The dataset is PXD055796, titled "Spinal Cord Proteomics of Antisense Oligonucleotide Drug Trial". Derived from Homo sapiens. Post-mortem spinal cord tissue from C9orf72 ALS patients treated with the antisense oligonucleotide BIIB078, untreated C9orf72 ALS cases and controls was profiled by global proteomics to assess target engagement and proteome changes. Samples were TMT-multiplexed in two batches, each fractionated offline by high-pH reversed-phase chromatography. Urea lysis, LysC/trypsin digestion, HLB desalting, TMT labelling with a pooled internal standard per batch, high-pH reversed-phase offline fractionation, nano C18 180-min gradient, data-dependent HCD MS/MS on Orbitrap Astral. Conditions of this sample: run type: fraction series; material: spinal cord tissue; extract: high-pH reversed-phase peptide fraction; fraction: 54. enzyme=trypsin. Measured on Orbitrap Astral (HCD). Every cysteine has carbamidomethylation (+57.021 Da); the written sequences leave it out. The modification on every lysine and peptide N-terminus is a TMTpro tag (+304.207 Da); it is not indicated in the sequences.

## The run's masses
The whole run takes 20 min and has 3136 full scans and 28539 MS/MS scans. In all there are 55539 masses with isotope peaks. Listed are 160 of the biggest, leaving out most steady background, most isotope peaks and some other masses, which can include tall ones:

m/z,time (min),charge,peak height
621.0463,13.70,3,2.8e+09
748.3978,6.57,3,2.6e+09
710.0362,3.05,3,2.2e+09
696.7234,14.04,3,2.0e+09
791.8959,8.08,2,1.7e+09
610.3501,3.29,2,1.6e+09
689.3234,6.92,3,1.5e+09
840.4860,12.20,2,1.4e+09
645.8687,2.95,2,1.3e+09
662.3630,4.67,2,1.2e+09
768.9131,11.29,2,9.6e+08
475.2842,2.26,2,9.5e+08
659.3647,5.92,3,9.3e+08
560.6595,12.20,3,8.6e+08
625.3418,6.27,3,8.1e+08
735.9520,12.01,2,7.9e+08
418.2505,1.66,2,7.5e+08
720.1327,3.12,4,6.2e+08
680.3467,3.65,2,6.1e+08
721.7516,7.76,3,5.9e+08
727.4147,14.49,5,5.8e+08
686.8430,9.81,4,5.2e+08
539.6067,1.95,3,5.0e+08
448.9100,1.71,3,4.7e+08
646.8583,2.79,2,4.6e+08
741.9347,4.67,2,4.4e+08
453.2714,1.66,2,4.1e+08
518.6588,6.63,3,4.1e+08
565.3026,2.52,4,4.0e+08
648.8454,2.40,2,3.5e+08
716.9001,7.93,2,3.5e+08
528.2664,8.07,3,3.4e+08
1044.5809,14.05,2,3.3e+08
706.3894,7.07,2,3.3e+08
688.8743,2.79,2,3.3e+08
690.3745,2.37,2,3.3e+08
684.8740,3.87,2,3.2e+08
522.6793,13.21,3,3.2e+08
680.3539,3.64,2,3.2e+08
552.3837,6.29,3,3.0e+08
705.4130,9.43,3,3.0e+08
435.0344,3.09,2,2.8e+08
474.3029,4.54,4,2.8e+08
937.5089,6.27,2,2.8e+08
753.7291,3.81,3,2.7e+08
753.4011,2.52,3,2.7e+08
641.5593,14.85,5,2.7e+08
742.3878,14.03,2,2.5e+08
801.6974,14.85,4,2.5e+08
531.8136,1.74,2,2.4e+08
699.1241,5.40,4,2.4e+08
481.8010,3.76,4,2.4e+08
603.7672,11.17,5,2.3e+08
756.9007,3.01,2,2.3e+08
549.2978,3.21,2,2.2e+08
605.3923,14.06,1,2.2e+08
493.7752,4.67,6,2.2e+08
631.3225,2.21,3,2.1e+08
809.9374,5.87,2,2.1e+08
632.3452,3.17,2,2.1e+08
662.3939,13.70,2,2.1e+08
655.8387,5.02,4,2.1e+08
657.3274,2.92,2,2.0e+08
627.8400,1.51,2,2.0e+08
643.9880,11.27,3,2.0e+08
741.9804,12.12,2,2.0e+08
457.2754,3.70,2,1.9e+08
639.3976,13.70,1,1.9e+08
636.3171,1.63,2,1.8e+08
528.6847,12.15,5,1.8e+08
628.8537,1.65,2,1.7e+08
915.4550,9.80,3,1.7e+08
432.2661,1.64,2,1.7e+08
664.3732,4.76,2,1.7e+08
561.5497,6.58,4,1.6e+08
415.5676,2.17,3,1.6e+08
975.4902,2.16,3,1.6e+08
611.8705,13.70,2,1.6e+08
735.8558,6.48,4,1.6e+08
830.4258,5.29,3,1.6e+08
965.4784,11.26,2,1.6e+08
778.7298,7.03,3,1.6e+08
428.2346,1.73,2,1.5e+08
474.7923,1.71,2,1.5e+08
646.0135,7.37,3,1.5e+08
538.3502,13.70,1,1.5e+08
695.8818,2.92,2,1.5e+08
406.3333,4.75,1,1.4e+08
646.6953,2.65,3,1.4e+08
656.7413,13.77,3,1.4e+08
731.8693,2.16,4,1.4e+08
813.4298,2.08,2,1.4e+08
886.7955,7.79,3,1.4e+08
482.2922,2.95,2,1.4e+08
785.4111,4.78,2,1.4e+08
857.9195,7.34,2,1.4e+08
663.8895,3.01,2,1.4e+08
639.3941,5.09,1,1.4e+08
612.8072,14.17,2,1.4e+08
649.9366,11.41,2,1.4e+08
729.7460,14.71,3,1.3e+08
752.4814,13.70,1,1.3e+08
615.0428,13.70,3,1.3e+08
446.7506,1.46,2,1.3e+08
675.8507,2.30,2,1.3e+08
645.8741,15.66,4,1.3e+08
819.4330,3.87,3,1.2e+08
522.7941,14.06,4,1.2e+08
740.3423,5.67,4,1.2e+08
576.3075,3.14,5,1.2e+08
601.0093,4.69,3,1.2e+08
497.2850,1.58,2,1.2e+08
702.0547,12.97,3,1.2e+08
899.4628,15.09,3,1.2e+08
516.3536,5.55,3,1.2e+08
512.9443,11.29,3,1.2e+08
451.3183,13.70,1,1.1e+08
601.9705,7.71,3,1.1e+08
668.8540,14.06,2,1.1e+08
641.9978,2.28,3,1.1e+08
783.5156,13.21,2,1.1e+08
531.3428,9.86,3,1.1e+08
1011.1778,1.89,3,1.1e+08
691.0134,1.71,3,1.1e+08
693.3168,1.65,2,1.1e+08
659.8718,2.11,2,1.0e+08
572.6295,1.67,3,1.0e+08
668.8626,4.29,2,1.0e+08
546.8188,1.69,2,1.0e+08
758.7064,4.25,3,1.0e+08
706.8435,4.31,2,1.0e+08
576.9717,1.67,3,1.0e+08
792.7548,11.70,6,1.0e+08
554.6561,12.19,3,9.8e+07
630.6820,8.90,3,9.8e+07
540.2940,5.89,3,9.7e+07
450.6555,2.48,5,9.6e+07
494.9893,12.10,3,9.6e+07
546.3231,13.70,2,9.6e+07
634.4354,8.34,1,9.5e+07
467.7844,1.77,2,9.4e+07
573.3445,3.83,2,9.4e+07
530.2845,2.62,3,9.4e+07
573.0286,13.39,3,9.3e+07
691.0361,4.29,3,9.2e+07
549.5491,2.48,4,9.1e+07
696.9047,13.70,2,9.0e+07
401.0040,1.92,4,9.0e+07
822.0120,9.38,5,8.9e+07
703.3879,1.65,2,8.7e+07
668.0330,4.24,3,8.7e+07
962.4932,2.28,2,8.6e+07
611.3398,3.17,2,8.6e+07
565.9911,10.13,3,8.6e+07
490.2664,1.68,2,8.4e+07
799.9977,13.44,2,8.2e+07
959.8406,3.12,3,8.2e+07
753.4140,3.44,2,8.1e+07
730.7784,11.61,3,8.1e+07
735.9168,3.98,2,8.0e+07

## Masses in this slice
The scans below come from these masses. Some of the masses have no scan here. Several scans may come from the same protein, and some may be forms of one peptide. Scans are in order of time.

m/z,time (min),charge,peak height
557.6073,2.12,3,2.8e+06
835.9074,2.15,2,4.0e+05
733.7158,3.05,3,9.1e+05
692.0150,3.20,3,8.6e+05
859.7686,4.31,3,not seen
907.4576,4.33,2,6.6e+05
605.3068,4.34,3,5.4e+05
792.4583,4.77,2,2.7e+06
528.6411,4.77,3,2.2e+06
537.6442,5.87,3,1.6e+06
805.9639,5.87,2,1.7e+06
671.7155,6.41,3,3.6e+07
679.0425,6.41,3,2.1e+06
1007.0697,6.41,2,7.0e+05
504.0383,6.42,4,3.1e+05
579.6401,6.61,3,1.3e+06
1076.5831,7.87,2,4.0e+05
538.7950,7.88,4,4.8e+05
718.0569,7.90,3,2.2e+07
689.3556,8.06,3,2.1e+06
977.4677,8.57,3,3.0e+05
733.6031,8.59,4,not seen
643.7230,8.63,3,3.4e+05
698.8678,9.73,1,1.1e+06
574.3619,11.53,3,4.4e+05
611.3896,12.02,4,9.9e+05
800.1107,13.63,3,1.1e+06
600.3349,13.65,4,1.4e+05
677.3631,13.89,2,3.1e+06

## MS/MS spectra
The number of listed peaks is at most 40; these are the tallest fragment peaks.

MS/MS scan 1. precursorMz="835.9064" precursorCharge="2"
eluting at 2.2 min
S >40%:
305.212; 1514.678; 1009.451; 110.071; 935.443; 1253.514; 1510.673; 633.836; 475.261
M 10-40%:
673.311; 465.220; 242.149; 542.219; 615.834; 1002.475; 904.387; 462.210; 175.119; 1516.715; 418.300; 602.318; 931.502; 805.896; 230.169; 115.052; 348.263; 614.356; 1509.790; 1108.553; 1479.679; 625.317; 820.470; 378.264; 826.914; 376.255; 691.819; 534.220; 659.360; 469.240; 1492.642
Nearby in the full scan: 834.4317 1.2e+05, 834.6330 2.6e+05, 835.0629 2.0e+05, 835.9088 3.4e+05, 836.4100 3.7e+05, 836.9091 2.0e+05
Annotated peaks: 175.12 -> y1+ +R | 1009.45 -> y8+ | 1253.51 -> y10+ +ED | 418.30 -> b1+ +L | 625.32 -> b8++ | 542.22 -> y4-NH3+ | 931.50 -> b6-H2O+ | 826.91 -> precursor-H2O++ | 110.07 -> imm(H) | 305.21 -> cleaved tag
Rank 1: LEDSVTYHCSR (0.90)

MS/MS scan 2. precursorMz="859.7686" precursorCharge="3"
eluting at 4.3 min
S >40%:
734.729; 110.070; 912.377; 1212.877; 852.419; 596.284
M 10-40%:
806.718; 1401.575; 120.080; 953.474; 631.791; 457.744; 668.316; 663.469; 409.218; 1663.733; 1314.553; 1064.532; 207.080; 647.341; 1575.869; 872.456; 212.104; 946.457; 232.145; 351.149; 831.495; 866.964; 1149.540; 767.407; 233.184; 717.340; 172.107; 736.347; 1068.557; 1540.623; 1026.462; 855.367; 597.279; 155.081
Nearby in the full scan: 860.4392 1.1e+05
Annotated peaks: 663.47 -> y3+ +IVK | 1575.87 -> y11+ | 717.34 -> b3+ +HCD | 1149.54 -> b7+ | 1663.73 -> b12+ | 110.07 -> imm(H) | 120.08 -> imm(F)
Rank 1: HCDEVGFNAEEAHNIVK (0.90)

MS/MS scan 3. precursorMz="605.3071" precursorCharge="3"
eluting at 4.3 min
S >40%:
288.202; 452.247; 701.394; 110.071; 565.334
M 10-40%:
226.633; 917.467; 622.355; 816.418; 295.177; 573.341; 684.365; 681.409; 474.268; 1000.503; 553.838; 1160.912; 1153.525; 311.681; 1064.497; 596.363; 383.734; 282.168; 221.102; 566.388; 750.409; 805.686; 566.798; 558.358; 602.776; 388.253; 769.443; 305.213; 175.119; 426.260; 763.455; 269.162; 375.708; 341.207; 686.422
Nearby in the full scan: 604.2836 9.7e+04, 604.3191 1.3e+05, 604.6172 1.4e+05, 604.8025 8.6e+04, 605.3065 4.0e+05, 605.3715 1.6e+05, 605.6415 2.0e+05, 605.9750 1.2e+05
Annotated peaks: 175.12 -> y1+ +R | 288.20 -> y2+ +L | 474.27 -> y4+ +AD | 573.34 -> y5+ +V | 701.39 -> y6+ +Q | 816.42 -> y7+ +D | 917.47 -> y8+ +T | 1064.50 -> y9+ +M[Oxidation] | 452.25 -> b1+ +M[Oxidation] | 565.33 -> b2+ +L | 622.36 -> b3+ +G | 750.41 -> b4+ +Q | 684.37 -> y6-NH3+ | 1000.50 -> y9-CH4SO+ | 558.36 -> b3-CH4SO+ | 305.21 -> cleaved tag
Rank 1: M[Oxidation]LGQM[Oxidation]TDQVADLR (0.99)

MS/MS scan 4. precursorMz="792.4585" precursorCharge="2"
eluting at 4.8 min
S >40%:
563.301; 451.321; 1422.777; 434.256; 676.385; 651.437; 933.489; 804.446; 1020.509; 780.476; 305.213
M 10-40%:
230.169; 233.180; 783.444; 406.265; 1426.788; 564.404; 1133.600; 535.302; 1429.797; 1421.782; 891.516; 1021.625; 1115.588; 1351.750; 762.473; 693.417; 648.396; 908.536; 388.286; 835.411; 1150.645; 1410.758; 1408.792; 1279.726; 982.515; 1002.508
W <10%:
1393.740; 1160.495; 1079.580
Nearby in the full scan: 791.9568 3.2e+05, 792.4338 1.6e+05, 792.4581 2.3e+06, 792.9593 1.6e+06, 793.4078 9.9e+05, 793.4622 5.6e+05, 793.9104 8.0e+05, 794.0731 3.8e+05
Annotated peaks: 451.32 -> y1+ +K | 564.40 -> y2+ +L | 651.44 -> y3+ +S | 780.48 -> y4+ +E | 908.54 -> y5+ +Q | 1021.63 -> y6+ +I | 1150.65 -> y7+ +E | 434.26 -> b1+ +E | 563.30 -> b2+ +E | 676.39 -> b3+ +I | 804.45 -> b4+ +Q | 933.49 -> b5+ +E | 1020.51 -> b6+ +S | 1133.60 -> b7+ +L | 762.47 -> y4-H2O+ | 891.52 -> y5-NH3+ | 1002.51 -> b6-H2O+ | 1115.59 -> b7-H2O+ | 406.27 -> a1+ | 535.30 -> a2+ | 648.40 -> a3+ | 783.44 -> precursor-H2O++ | 305.21 -> cleaved tag
Rank 1: EEIQESLK (0.99)

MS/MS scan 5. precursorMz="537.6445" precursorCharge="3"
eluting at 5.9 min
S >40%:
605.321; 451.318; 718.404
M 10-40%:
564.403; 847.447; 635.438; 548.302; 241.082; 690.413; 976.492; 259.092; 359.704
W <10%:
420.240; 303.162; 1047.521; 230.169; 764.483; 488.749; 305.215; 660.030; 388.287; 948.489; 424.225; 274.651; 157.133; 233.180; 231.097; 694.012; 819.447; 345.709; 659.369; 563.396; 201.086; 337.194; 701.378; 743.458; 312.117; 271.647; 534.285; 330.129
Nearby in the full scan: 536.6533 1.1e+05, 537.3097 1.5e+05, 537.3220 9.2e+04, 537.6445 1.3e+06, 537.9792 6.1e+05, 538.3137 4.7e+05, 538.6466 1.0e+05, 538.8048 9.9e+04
Annotated peaks: 451.32 -> y1+ +K | 564.40 -> y2+ +L | 635.44 -> y3+ +A | 764.48 -> y4+ +E | 420.24 -> b1+ +N[Deamidated] | 548.30 -> b2+ +Q | 605.32 -> b3+ +G | 718.40 -> b4+ +I | 847.45 -> b5+ +E | 976.49 -> b6+ +E | 1047.52 -> b7+ +A | 701.38 -> b4-NH3+ | 690.41 -> a4+ | 819.45 -> a5+ | 948.49 -> a6+ | 201.09 -> internal-EA | 231.10 -> internal-EE-CO | 241.08 -> internal-EE-H2O | 259.09 -> internal-EE | 312.12 -> internal-EEA-H2O | 330.13 -> internal-EEA | 305.22 -> cleaved tag
Rank 1: N[Deamidated]QGIEEALK (0.98)

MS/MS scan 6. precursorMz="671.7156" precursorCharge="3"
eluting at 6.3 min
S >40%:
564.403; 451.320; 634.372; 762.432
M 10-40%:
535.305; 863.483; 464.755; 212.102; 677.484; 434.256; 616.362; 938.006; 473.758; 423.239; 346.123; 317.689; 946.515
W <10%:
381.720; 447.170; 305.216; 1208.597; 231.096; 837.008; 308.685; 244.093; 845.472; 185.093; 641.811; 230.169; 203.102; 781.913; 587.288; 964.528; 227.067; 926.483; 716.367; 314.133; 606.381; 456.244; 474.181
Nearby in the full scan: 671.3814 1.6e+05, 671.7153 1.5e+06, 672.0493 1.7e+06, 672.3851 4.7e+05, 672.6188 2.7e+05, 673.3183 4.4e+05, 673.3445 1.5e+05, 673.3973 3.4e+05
Annotated peaks: 451.32 -> y1+ +K | 564.40 -> y2+ +L | 677.48 -> y3+ +I | 434.26 -> b1+ +E | 535.31 -> b2+ +T | 634.37 -> b3+ +V | 762.43 -> b4+ +Q | 863.48 -> b5+ +T | 964.53 -> b6+ +T | 1208.60 -> b8+ +ED | 616.36 -> b3-H2O+ | 845.47 -> b5-H2O+ | 946.52 -> b6-H2O+ | 606.38 -> a3+ | 185.09 -> internal-TT-H2O | 203.10 -> internal-TT | 231.10 -> internal-TE | 244.09 -> internal-DQ | 346.12 -> internal-TED | 447.17 -> internal-TTED | 474.18 -> internal-TEDQ | 305.22 -> cleaved tag
Rank 1: ETVQTTEDQILK (0.99)

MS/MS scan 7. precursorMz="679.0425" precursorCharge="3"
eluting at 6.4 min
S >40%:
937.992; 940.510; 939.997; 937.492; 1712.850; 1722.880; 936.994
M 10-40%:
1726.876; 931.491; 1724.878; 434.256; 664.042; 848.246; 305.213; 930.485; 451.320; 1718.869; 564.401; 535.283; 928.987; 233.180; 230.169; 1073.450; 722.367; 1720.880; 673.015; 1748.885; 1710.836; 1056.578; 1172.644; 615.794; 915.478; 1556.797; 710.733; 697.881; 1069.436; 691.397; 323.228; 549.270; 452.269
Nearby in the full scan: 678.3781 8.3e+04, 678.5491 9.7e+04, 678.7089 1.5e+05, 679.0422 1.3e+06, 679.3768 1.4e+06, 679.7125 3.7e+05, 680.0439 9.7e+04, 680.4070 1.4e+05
Annotated peaks: 451.32 -> y1+ +K | 564.40 -> y2+ +L | 1172.64 -> y7+ | 434.26 -> b1+ +E | 452.27 -> y5-NH3++ | 305.21 -> cleaved tag
Rank 1: ETVQTTEDQILK + a sodium ion in place of a proton (+21.982 Da) (site open) (0.40)

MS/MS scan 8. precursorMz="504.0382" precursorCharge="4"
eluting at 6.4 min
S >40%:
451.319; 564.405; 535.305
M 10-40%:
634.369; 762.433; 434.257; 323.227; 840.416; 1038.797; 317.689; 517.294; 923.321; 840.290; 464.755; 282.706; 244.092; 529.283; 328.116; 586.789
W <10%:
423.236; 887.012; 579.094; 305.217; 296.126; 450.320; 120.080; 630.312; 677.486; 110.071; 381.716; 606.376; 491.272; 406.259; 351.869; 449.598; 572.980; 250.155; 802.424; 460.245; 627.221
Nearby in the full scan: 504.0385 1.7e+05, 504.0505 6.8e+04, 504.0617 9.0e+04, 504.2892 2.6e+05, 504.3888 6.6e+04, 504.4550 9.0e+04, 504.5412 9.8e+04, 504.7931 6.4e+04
The same neutral mass as scan 6, in a different charge state and at about the same time. Recurring here: scan 6's b1+, b2+, b3+, b4+, y1+, y2+ and y3+.
Annotated peaks: 451.32 -> y1+ +K | 564.41 -> y2+ +L | 282.71 -> y2++ | 677.49 -> y3+ +I | 434.26 -> b1+ +E | 535.31 -> b2+ +T | 634.37 -> b3+ +V | 762.43 -> b4+ +Q | 517.29 -> b2-H2O+ | 406.26 -> a1+ | 606.38 -> a3+ | 244.09 -> internal-DQ
Rank 1: ETVQTTEDQILK (0.99)

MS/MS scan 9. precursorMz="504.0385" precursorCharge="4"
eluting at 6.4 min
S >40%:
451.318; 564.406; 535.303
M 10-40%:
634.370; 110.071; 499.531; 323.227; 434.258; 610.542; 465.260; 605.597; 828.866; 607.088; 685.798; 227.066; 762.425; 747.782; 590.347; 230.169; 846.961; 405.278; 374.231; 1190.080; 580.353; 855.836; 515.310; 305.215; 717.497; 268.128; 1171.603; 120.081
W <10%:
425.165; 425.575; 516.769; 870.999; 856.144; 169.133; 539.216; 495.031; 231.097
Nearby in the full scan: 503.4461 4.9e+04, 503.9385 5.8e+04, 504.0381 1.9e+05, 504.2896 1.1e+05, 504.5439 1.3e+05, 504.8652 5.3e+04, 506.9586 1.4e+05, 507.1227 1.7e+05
Same neutral mass as scan 6, in a different charge state and at about the same time. Shared peaks include scan 6's b1+, b2+, b3+, b4+, y1+ and y2+.
Annotated peaks: 451.32 -> y1+ +K | 564.41 -> y2+ +L | 434.26 -> b1+ +E | 535.30 -> b2+ +T | 634.37 -> b3+ +V | 762.43 -> b4+ +Q | 499.53 -> precursor-H2O++++ | 231.10 -> internal-TE | 305.22 -> cleaved tag
Rank 1: ETVQTTEDQILK (0.99)

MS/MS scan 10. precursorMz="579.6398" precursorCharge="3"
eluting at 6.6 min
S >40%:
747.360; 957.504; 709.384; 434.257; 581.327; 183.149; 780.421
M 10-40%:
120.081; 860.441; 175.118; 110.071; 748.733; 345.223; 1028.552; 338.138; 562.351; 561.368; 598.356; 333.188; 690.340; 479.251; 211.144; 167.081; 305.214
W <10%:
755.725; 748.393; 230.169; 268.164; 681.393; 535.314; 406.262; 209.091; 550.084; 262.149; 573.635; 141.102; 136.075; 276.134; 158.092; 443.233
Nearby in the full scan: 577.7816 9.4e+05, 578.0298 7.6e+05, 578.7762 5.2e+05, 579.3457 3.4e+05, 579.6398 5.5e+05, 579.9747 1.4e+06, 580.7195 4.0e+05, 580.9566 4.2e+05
Annotated peaks: 175.12 -> y1+ +R | 345.22 -> y3+ +GL | 690.34 -> y6+ +SEE | 747.36 -> y7+ +G | 860.44 -> y8+ +I | 957.50 -> y9+ +P | 479.25 -> y9++ | 1028.55 -> y10+ +A | 434.26 -> b1+ +E | 581.33 -> b2+ +F | 709.38 -> b3+ +Q | 780.42 -> b4+ +A | 158.09 -> y1-NH3+ | 406.26 -> a1+ | 681.39 -> a3+ | 573.64 -> precursor-H2O+++ | 183.15 -> internal-PI-CO | 211.14 -> internal-PI | 268.16 -> internal-PIG | 276.13 -> internal-FQ | 120.08 -> imm(F) | 305.21 -> cleaved tag
Rank 1: EFQAPIGSEEGLR (0.99)

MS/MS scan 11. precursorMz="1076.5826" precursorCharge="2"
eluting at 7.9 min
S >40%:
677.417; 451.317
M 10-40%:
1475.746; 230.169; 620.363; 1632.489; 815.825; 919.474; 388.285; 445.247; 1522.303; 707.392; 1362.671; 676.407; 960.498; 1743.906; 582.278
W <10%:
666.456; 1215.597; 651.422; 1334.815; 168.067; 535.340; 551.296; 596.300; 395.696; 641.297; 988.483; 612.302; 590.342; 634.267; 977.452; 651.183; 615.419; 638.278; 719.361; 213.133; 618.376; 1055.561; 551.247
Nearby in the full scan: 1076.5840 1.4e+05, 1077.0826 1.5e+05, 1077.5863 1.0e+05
Annotated peaks: 451.32 -> y1+ +K | 677.42 -> y3+ +PE | 620.36 -> b3+ +SID | 707.39 -> b4+ +S | 919.47 -> b6+ +PD | 1362.67 -> b10+ | 1475.75 -> b11+ +I | 1743.91 -> y13-NH3+ | 988.48 -> b7-H2O+
Rank 1: SIDSPDSLENIPEK (0.85)

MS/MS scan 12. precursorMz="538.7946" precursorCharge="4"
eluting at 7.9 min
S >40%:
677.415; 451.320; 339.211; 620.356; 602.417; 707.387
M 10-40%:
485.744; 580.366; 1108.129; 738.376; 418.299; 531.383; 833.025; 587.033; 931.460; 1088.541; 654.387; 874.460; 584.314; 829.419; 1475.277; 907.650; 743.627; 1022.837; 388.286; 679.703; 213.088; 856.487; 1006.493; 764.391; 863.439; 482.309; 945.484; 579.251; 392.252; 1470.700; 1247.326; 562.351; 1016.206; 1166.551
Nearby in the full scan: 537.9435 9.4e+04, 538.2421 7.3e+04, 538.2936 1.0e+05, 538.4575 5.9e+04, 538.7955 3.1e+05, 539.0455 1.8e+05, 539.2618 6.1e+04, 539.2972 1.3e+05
The same neutral mass as scan 11, at another charge and at about the same time. Shared peaks include scan 11's b3+, b4+, y1+ and y3+.
Annotated peaks: 451.32 -> y1+ +K | 580.37 -> y2+ +E | 677.42 -> y3+ +P | 339.21 -> y3++ | 392.25 -> b1+ +S | 620.36 -> b3+ +ID | 707.39 -> b4+ +S | 1006.49 -> b7+ +PDS | 562.35 -> y2-H2O+
Rank 1: SIDSPDSLENIPEK (0.99)

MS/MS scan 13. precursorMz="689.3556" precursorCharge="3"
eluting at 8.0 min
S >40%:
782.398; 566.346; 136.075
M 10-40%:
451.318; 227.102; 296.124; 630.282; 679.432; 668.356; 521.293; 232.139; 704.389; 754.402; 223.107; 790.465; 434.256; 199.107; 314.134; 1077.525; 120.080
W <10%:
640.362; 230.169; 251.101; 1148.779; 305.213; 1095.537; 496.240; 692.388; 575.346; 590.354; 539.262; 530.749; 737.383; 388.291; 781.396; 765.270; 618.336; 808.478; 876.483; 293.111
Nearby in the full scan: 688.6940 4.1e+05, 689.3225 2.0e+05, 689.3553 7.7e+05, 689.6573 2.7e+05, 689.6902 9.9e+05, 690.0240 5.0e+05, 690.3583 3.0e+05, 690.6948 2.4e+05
Annotated peaks: 451.32 -> y1+ +K | 566.35 -> y2+ +D | 679.43 -> y3+ +L | 808.48 -> y4+ +E | 434.26 -> b1+ +E | 521.29 -> b2+ +S | 668.36 -> b3+ +F | 782.40 -> b4+ +N | 1095.54 -> b7+ +PES | 790.47 -> y4-H2O+ | 1077.53 -> b7-H2O+ | 640.36 -> a3+ | 754.40 -> a4+ | 199.11 -> internal-PE-CO | 223.11 -> internal-SY-CO | 227.10 -> internal-PE | 251.10 -> internal-SY | 293.11 -> internal-YE | 296.12 -> internal-PES-H2O | 314.13 -> internal-PES | 120.08 -> imm(F) | 136.08 -> imm(Y) | 305.21 -> cleaved tag
Rank 1: ESFNPESYELDK (0.99)

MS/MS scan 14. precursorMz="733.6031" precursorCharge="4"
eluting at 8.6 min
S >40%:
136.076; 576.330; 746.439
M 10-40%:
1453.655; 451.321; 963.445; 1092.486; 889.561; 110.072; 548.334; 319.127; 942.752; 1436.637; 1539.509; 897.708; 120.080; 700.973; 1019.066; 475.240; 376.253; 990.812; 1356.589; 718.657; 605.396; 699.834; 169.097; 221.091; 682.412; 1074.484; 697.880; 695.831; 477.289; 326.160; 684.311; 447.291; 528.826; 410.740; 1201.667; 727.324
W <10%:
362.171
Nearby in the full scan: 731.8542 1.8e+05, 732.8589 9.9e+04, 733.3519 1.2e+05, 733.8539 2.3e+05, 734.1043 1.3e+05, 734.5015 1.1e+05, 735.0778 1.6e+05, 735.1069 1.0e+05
Annotated peaks: 475.24 -> y3+ +YHR | 963.45 -> y8+ | 1092.49 -> y9+ +E | 1356.59 -> y11+ +TY | 1453.66 -> y12+ +P | 727.32 -> y12++ | 376.25 -> b1+ +A | 447.29 -> b2+ +A | 576.33 -> b3+ +E | 746.44 -> b5+ +IG | 1074.48 -> y9-H2O+ | 1436.64 -> y12-NH3+ | 548.33 -> a3+ | 221.09 -> internal-GY | 362.17 -> internal-PTY | 110.07 -> imm(H) | 136.08 -> imm(Y)
Rank 1: AAEIGYEDPINPTYEATNAMYHR at M+1 (0.90)

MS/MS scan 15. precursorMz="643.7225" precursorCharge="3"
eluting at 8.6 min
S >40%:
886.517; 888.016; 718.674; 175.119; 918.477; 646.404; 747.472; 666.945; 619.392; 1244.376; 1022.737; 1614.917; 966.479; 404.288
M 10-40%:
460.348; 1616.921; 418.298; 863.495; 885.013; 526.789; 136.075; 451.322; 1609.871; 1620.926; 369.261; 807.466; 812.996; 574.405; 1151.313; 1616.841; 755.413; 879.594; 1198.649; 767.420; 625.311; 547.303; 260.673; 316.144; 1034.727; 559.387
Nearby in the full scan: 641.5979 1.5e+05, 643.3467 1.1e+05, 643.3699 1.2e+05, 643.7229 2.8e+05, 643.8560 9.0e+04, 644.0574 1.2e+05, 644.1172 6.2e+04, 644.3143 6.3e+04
Annotated peaks: 175.12 -> y1+ +R | 966.48 -> y8+ | 369.26 -> b1++ +K | 1034.73 -> b4+ +IIA | 574.41 -> b5++ +I | 666.95 -> b7++ +AN | 136.08 -> imm(Y)
Rank 1: KIIAIANYVCR (0.99)

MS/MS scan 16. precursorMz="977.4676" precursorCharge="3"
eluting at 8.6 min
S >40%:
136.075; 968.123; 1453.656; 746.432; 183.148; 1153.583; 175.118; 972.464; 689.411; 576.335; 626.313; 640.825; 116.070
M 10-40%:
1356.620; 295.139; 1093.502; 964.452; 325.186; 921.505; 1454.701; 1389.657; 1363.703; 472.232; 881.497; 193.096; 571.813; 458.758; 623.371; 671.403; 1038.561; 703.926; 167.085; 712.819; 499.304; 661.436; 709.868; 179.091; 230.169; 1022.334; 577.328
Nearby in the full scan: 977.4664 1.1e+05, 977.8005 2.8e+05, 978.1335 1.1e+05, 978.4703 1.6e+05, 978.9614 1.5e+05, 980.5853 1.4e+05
Annotated peaks: 175.12 -> y1+ +R | 1356.62 -> y11+ | 1453.66 -> y12+ +P | 576.34 -> b3+ +AAE | 689.41 -> b4+ +I | 746.43 -> b5+ +G | 1038.56 -> b7+ +YE | 1153.58 -> b8+ +D | 1363.70 -> b10+ +PI | 671.40 -> b4-H2O+ | 325.19 -> internal-PIN | 136.08 -> imm(Y)
Rank 1: AAEIGYEDPINPTYEATNAMYHR (0.90)

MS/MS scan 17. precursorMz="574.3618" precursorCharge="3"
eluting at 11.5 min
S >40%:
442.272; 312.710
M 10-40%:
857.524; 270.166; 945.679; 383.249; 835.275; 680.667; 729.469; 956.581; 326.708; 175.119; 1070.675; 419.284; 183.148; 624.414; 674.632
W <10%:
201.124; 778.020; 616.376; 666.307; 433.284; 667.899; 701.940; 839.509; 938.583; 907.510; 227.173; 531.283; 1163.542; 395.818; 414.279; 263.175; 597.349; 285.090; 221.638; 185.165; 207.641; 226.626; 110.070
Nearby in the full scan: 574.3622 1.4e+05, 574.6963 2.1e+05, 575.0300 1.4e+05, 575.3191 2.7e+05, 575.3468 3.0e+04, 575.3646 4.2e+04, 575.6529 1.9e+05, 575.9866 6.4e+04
Annotated peaks: 175.12 -> y1+ +R | 616.38 -> y5+ | 729.47 -> y6+ +L | 857.52 -> y7+ +Q | 956.58 -> y8+ +V | 442.27 -> b1+ +H | 221.64 -> b1++ | 270.17 -> b2++ +P | 326.71 -> b3++ +L | 383.25 -> b4++ +L | 839.51 -> y7-H2O+ | 938.58 -> y8-H2O+ | 414.28 -> a1+ | 624.41 -> a3+ | 201.12 -> internal-SL | 227.17 -> internal-LL | 110.07 -> imm(H)
Rank 1: HPLLVQLQSLIR (0.99)

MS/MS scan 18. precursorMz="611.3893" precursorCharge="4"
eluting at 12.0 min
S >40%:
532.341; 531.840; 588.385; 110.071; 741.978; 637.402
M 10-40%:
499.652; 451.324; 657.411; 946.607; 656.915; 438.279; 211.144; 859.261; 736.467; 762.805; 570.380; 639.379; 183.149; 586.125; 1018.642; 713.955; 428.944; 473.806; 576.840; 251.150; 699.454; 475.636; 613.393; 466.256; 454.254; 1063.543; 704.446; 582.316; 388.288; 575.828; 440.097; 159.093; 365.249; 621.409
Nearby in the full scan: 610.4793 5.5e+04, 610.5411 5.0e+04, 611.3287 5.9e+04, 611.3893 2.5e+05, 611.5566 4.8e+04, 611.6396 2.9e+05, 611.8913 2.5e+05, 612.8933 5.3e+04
Annotated peaks: 451.32 -> y1+ +K | 637.40 -> y2+ +W | 736.47 -> y3+ +V | 946.61 -> y5+ +PL | 473.81 -> y5++ | 531.84 -> b4++ | 588.39 -> b5++ +L | 656.92 -> b6++ +H | 438.28 -> b6+++ | 499.65 -> b8+++ +LA | 704.45 -> b7-H2O++ | 183.15 -> internal-PL-CO | 211.14 -> internal-PL | 251.15 -> internal-LH | 110.07 -> imm(H) | 159.09 -> imm(W) | 532.34 -> b4++ isotope | 657.41 -> b6++ isotope
Rank 1: KPLDLHLAPLVWK (0.99)

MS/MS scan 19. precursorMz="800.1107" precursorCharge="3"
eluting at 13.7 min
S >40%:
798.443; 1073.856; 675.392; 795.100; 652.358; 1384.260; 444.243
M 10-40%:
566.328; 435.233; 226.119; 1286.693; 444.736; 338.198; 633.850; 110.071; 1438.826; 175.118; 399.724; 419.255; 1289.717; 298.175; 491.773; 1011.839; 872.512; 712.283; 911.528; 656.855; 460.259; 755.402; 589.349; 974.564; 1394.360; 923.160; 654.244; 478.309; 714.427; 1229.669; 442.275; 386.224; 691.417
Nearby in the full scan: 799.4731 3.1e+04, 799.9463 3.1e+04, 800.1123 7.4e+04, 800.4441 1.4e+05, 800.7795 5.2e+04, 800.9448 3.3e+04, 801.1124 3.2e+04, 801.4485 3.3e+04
Annotated peaks: 175.12 -> y1+ +R | 798.44 -> y7+ | 399.72 -> y7++ | 911.53 -> y8+ +L | 419.26 -> b1+ +N | 566.33 -> b2+ +F | 444.24 -> b5++ +HPS | 435.23 -> b5-H2O++ | 491.77 -> b6-H2O++ | 675.39 -> a3+ | 298.18 -> internal-PSI | 110.07 -> imm(H)
Rank 1: NFHPSILTCLLPQLTSPR (0.85)

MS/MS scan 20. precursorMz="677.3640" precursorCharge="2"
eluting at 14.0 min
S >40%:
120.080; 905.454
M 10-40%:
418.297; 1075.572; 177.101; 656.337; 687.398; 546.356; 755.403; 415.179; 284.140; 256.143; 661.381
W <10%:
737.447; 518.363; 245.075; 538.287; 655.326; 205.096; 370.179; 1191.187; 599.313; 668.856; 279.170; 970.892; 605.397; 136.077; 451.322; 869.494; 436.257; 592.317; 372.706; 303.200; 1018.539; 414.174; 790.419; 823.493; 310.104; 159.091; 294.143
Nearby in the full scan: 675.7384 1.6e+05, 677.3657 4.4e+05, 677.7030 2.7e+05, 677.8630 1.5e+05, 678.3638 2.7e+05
Annotated peaks: 279.17 -> y2+ +FL | 418.30 -> b1+ +L | 546.36 -> b2+ +Q | 661.38 -> b3+ +D | 790.42 -> b4+ +E | 905.45 -> b5+ +D | 1018.54 -> b6+ +L | 1075.57 -> b7+ +G | 518.36 -> a2+ | 668.86 -> precursor-NH3++ | 177.10 -> internal-GF-CO | 205.10 -> internal-GF | 245.08 -> internal-DE | 415.18 -> internal-EDLG | 120.08 -> imm(F)
Rank 1: LQDEDLGFL (0.99)

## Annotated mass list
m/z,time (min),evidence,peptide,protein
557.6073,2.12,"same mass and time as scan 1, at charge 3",LEDSVTYHCSR,CFB
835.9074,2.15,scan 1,LEDSVTYHCSR,CFB
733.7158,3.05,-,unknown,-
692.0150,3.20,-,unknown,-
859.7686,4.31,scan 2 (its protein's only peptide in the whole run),HCDEVGFNAEEAHNIVK,DYNLT3 (rests on one peptide)
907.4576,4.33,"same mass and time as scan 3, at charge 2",M[Oxidation]LGQM[Oxidation]TDQVADLR,VCL
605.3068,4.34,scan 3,M[Oxidation]LGQM[Oxidation]TDQVADLR,VCL
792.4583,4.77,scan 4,EEIQESLK,NES
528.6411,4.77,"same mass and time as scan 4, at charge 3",EEIQESLK,NES
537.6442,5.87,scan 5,N[Deamidated]QGIEEALK,VCL
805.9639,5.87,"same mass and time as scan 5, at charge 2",N[Deamidated]QGIEEALK,VCL
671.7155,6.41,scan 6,ETVQTTEDQILK,VCL
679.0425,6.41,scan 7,"ETVQTTEDQILK plus a sodium ion in place of a proton (+21.982 Da), site not determined (only a guess)","VCL, if the peptide is right"
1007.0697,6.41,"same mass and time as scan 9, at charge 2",ETVQTTEDQILK,VCL
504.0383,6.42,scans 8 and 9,ETVQTTEDQILK,VCL
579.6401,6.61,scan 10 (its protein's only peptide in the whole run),EFQAPIGSEEGLR,EXD2 (rests on one peptide)
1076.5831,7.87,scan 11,SIDSPDSLENIPEK,RHOA (or a close relative)
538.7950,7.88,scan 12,SIDSPDSLENIPEK,RHOA (or a close relative)
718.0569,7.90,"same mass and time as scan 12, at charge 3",SIDSPDSLENIPEK,RHOA (or a close relative)
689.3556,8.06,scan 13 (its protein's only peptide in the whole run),ESFNPESYELDK,SEPHS1 (rests on one peptide)
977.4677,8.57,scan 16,AAEIGYEDPINPTYEATNAMYHR,PRODH
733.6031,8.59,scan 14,AAEIGYEDPINPTYEATNAMYHR at M+1,PRODH
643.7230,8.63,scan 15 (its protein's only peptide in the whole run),KIIAIANYVCR,IFI16 (rests on one peptide)
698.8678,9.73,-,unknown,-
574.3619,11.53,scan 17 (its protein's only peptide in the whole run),HPLLVQLQSLIR,DNAAF9 (rests on one peptide)
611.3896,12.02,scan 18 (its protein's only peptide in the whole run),KPLDLHLAPLVWK,HERC1 (rests on one peptide)
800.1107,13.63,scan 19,NFHPSILTCLLPQLTSPR,CAND1
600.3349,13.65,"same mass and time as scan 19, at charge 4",NFHPSILTCLLPQLTSPR,CAND1
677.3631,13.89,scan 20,LQDEDLGFL,CFB

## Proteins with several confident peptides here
- Scans 1 and 20: 2 peptides of Complement factor B (CFB, P00751). These scans cover residues 183-193 and 756-764 of its 764 residues.
- Scans 3, 5, 6, 8 and 9: 3 peptides of Vinculin (VCL, P18206). These scans cover residues 60-71, 220-228 and 327-339 of its 1134 residues. Scan 7 may belong here too.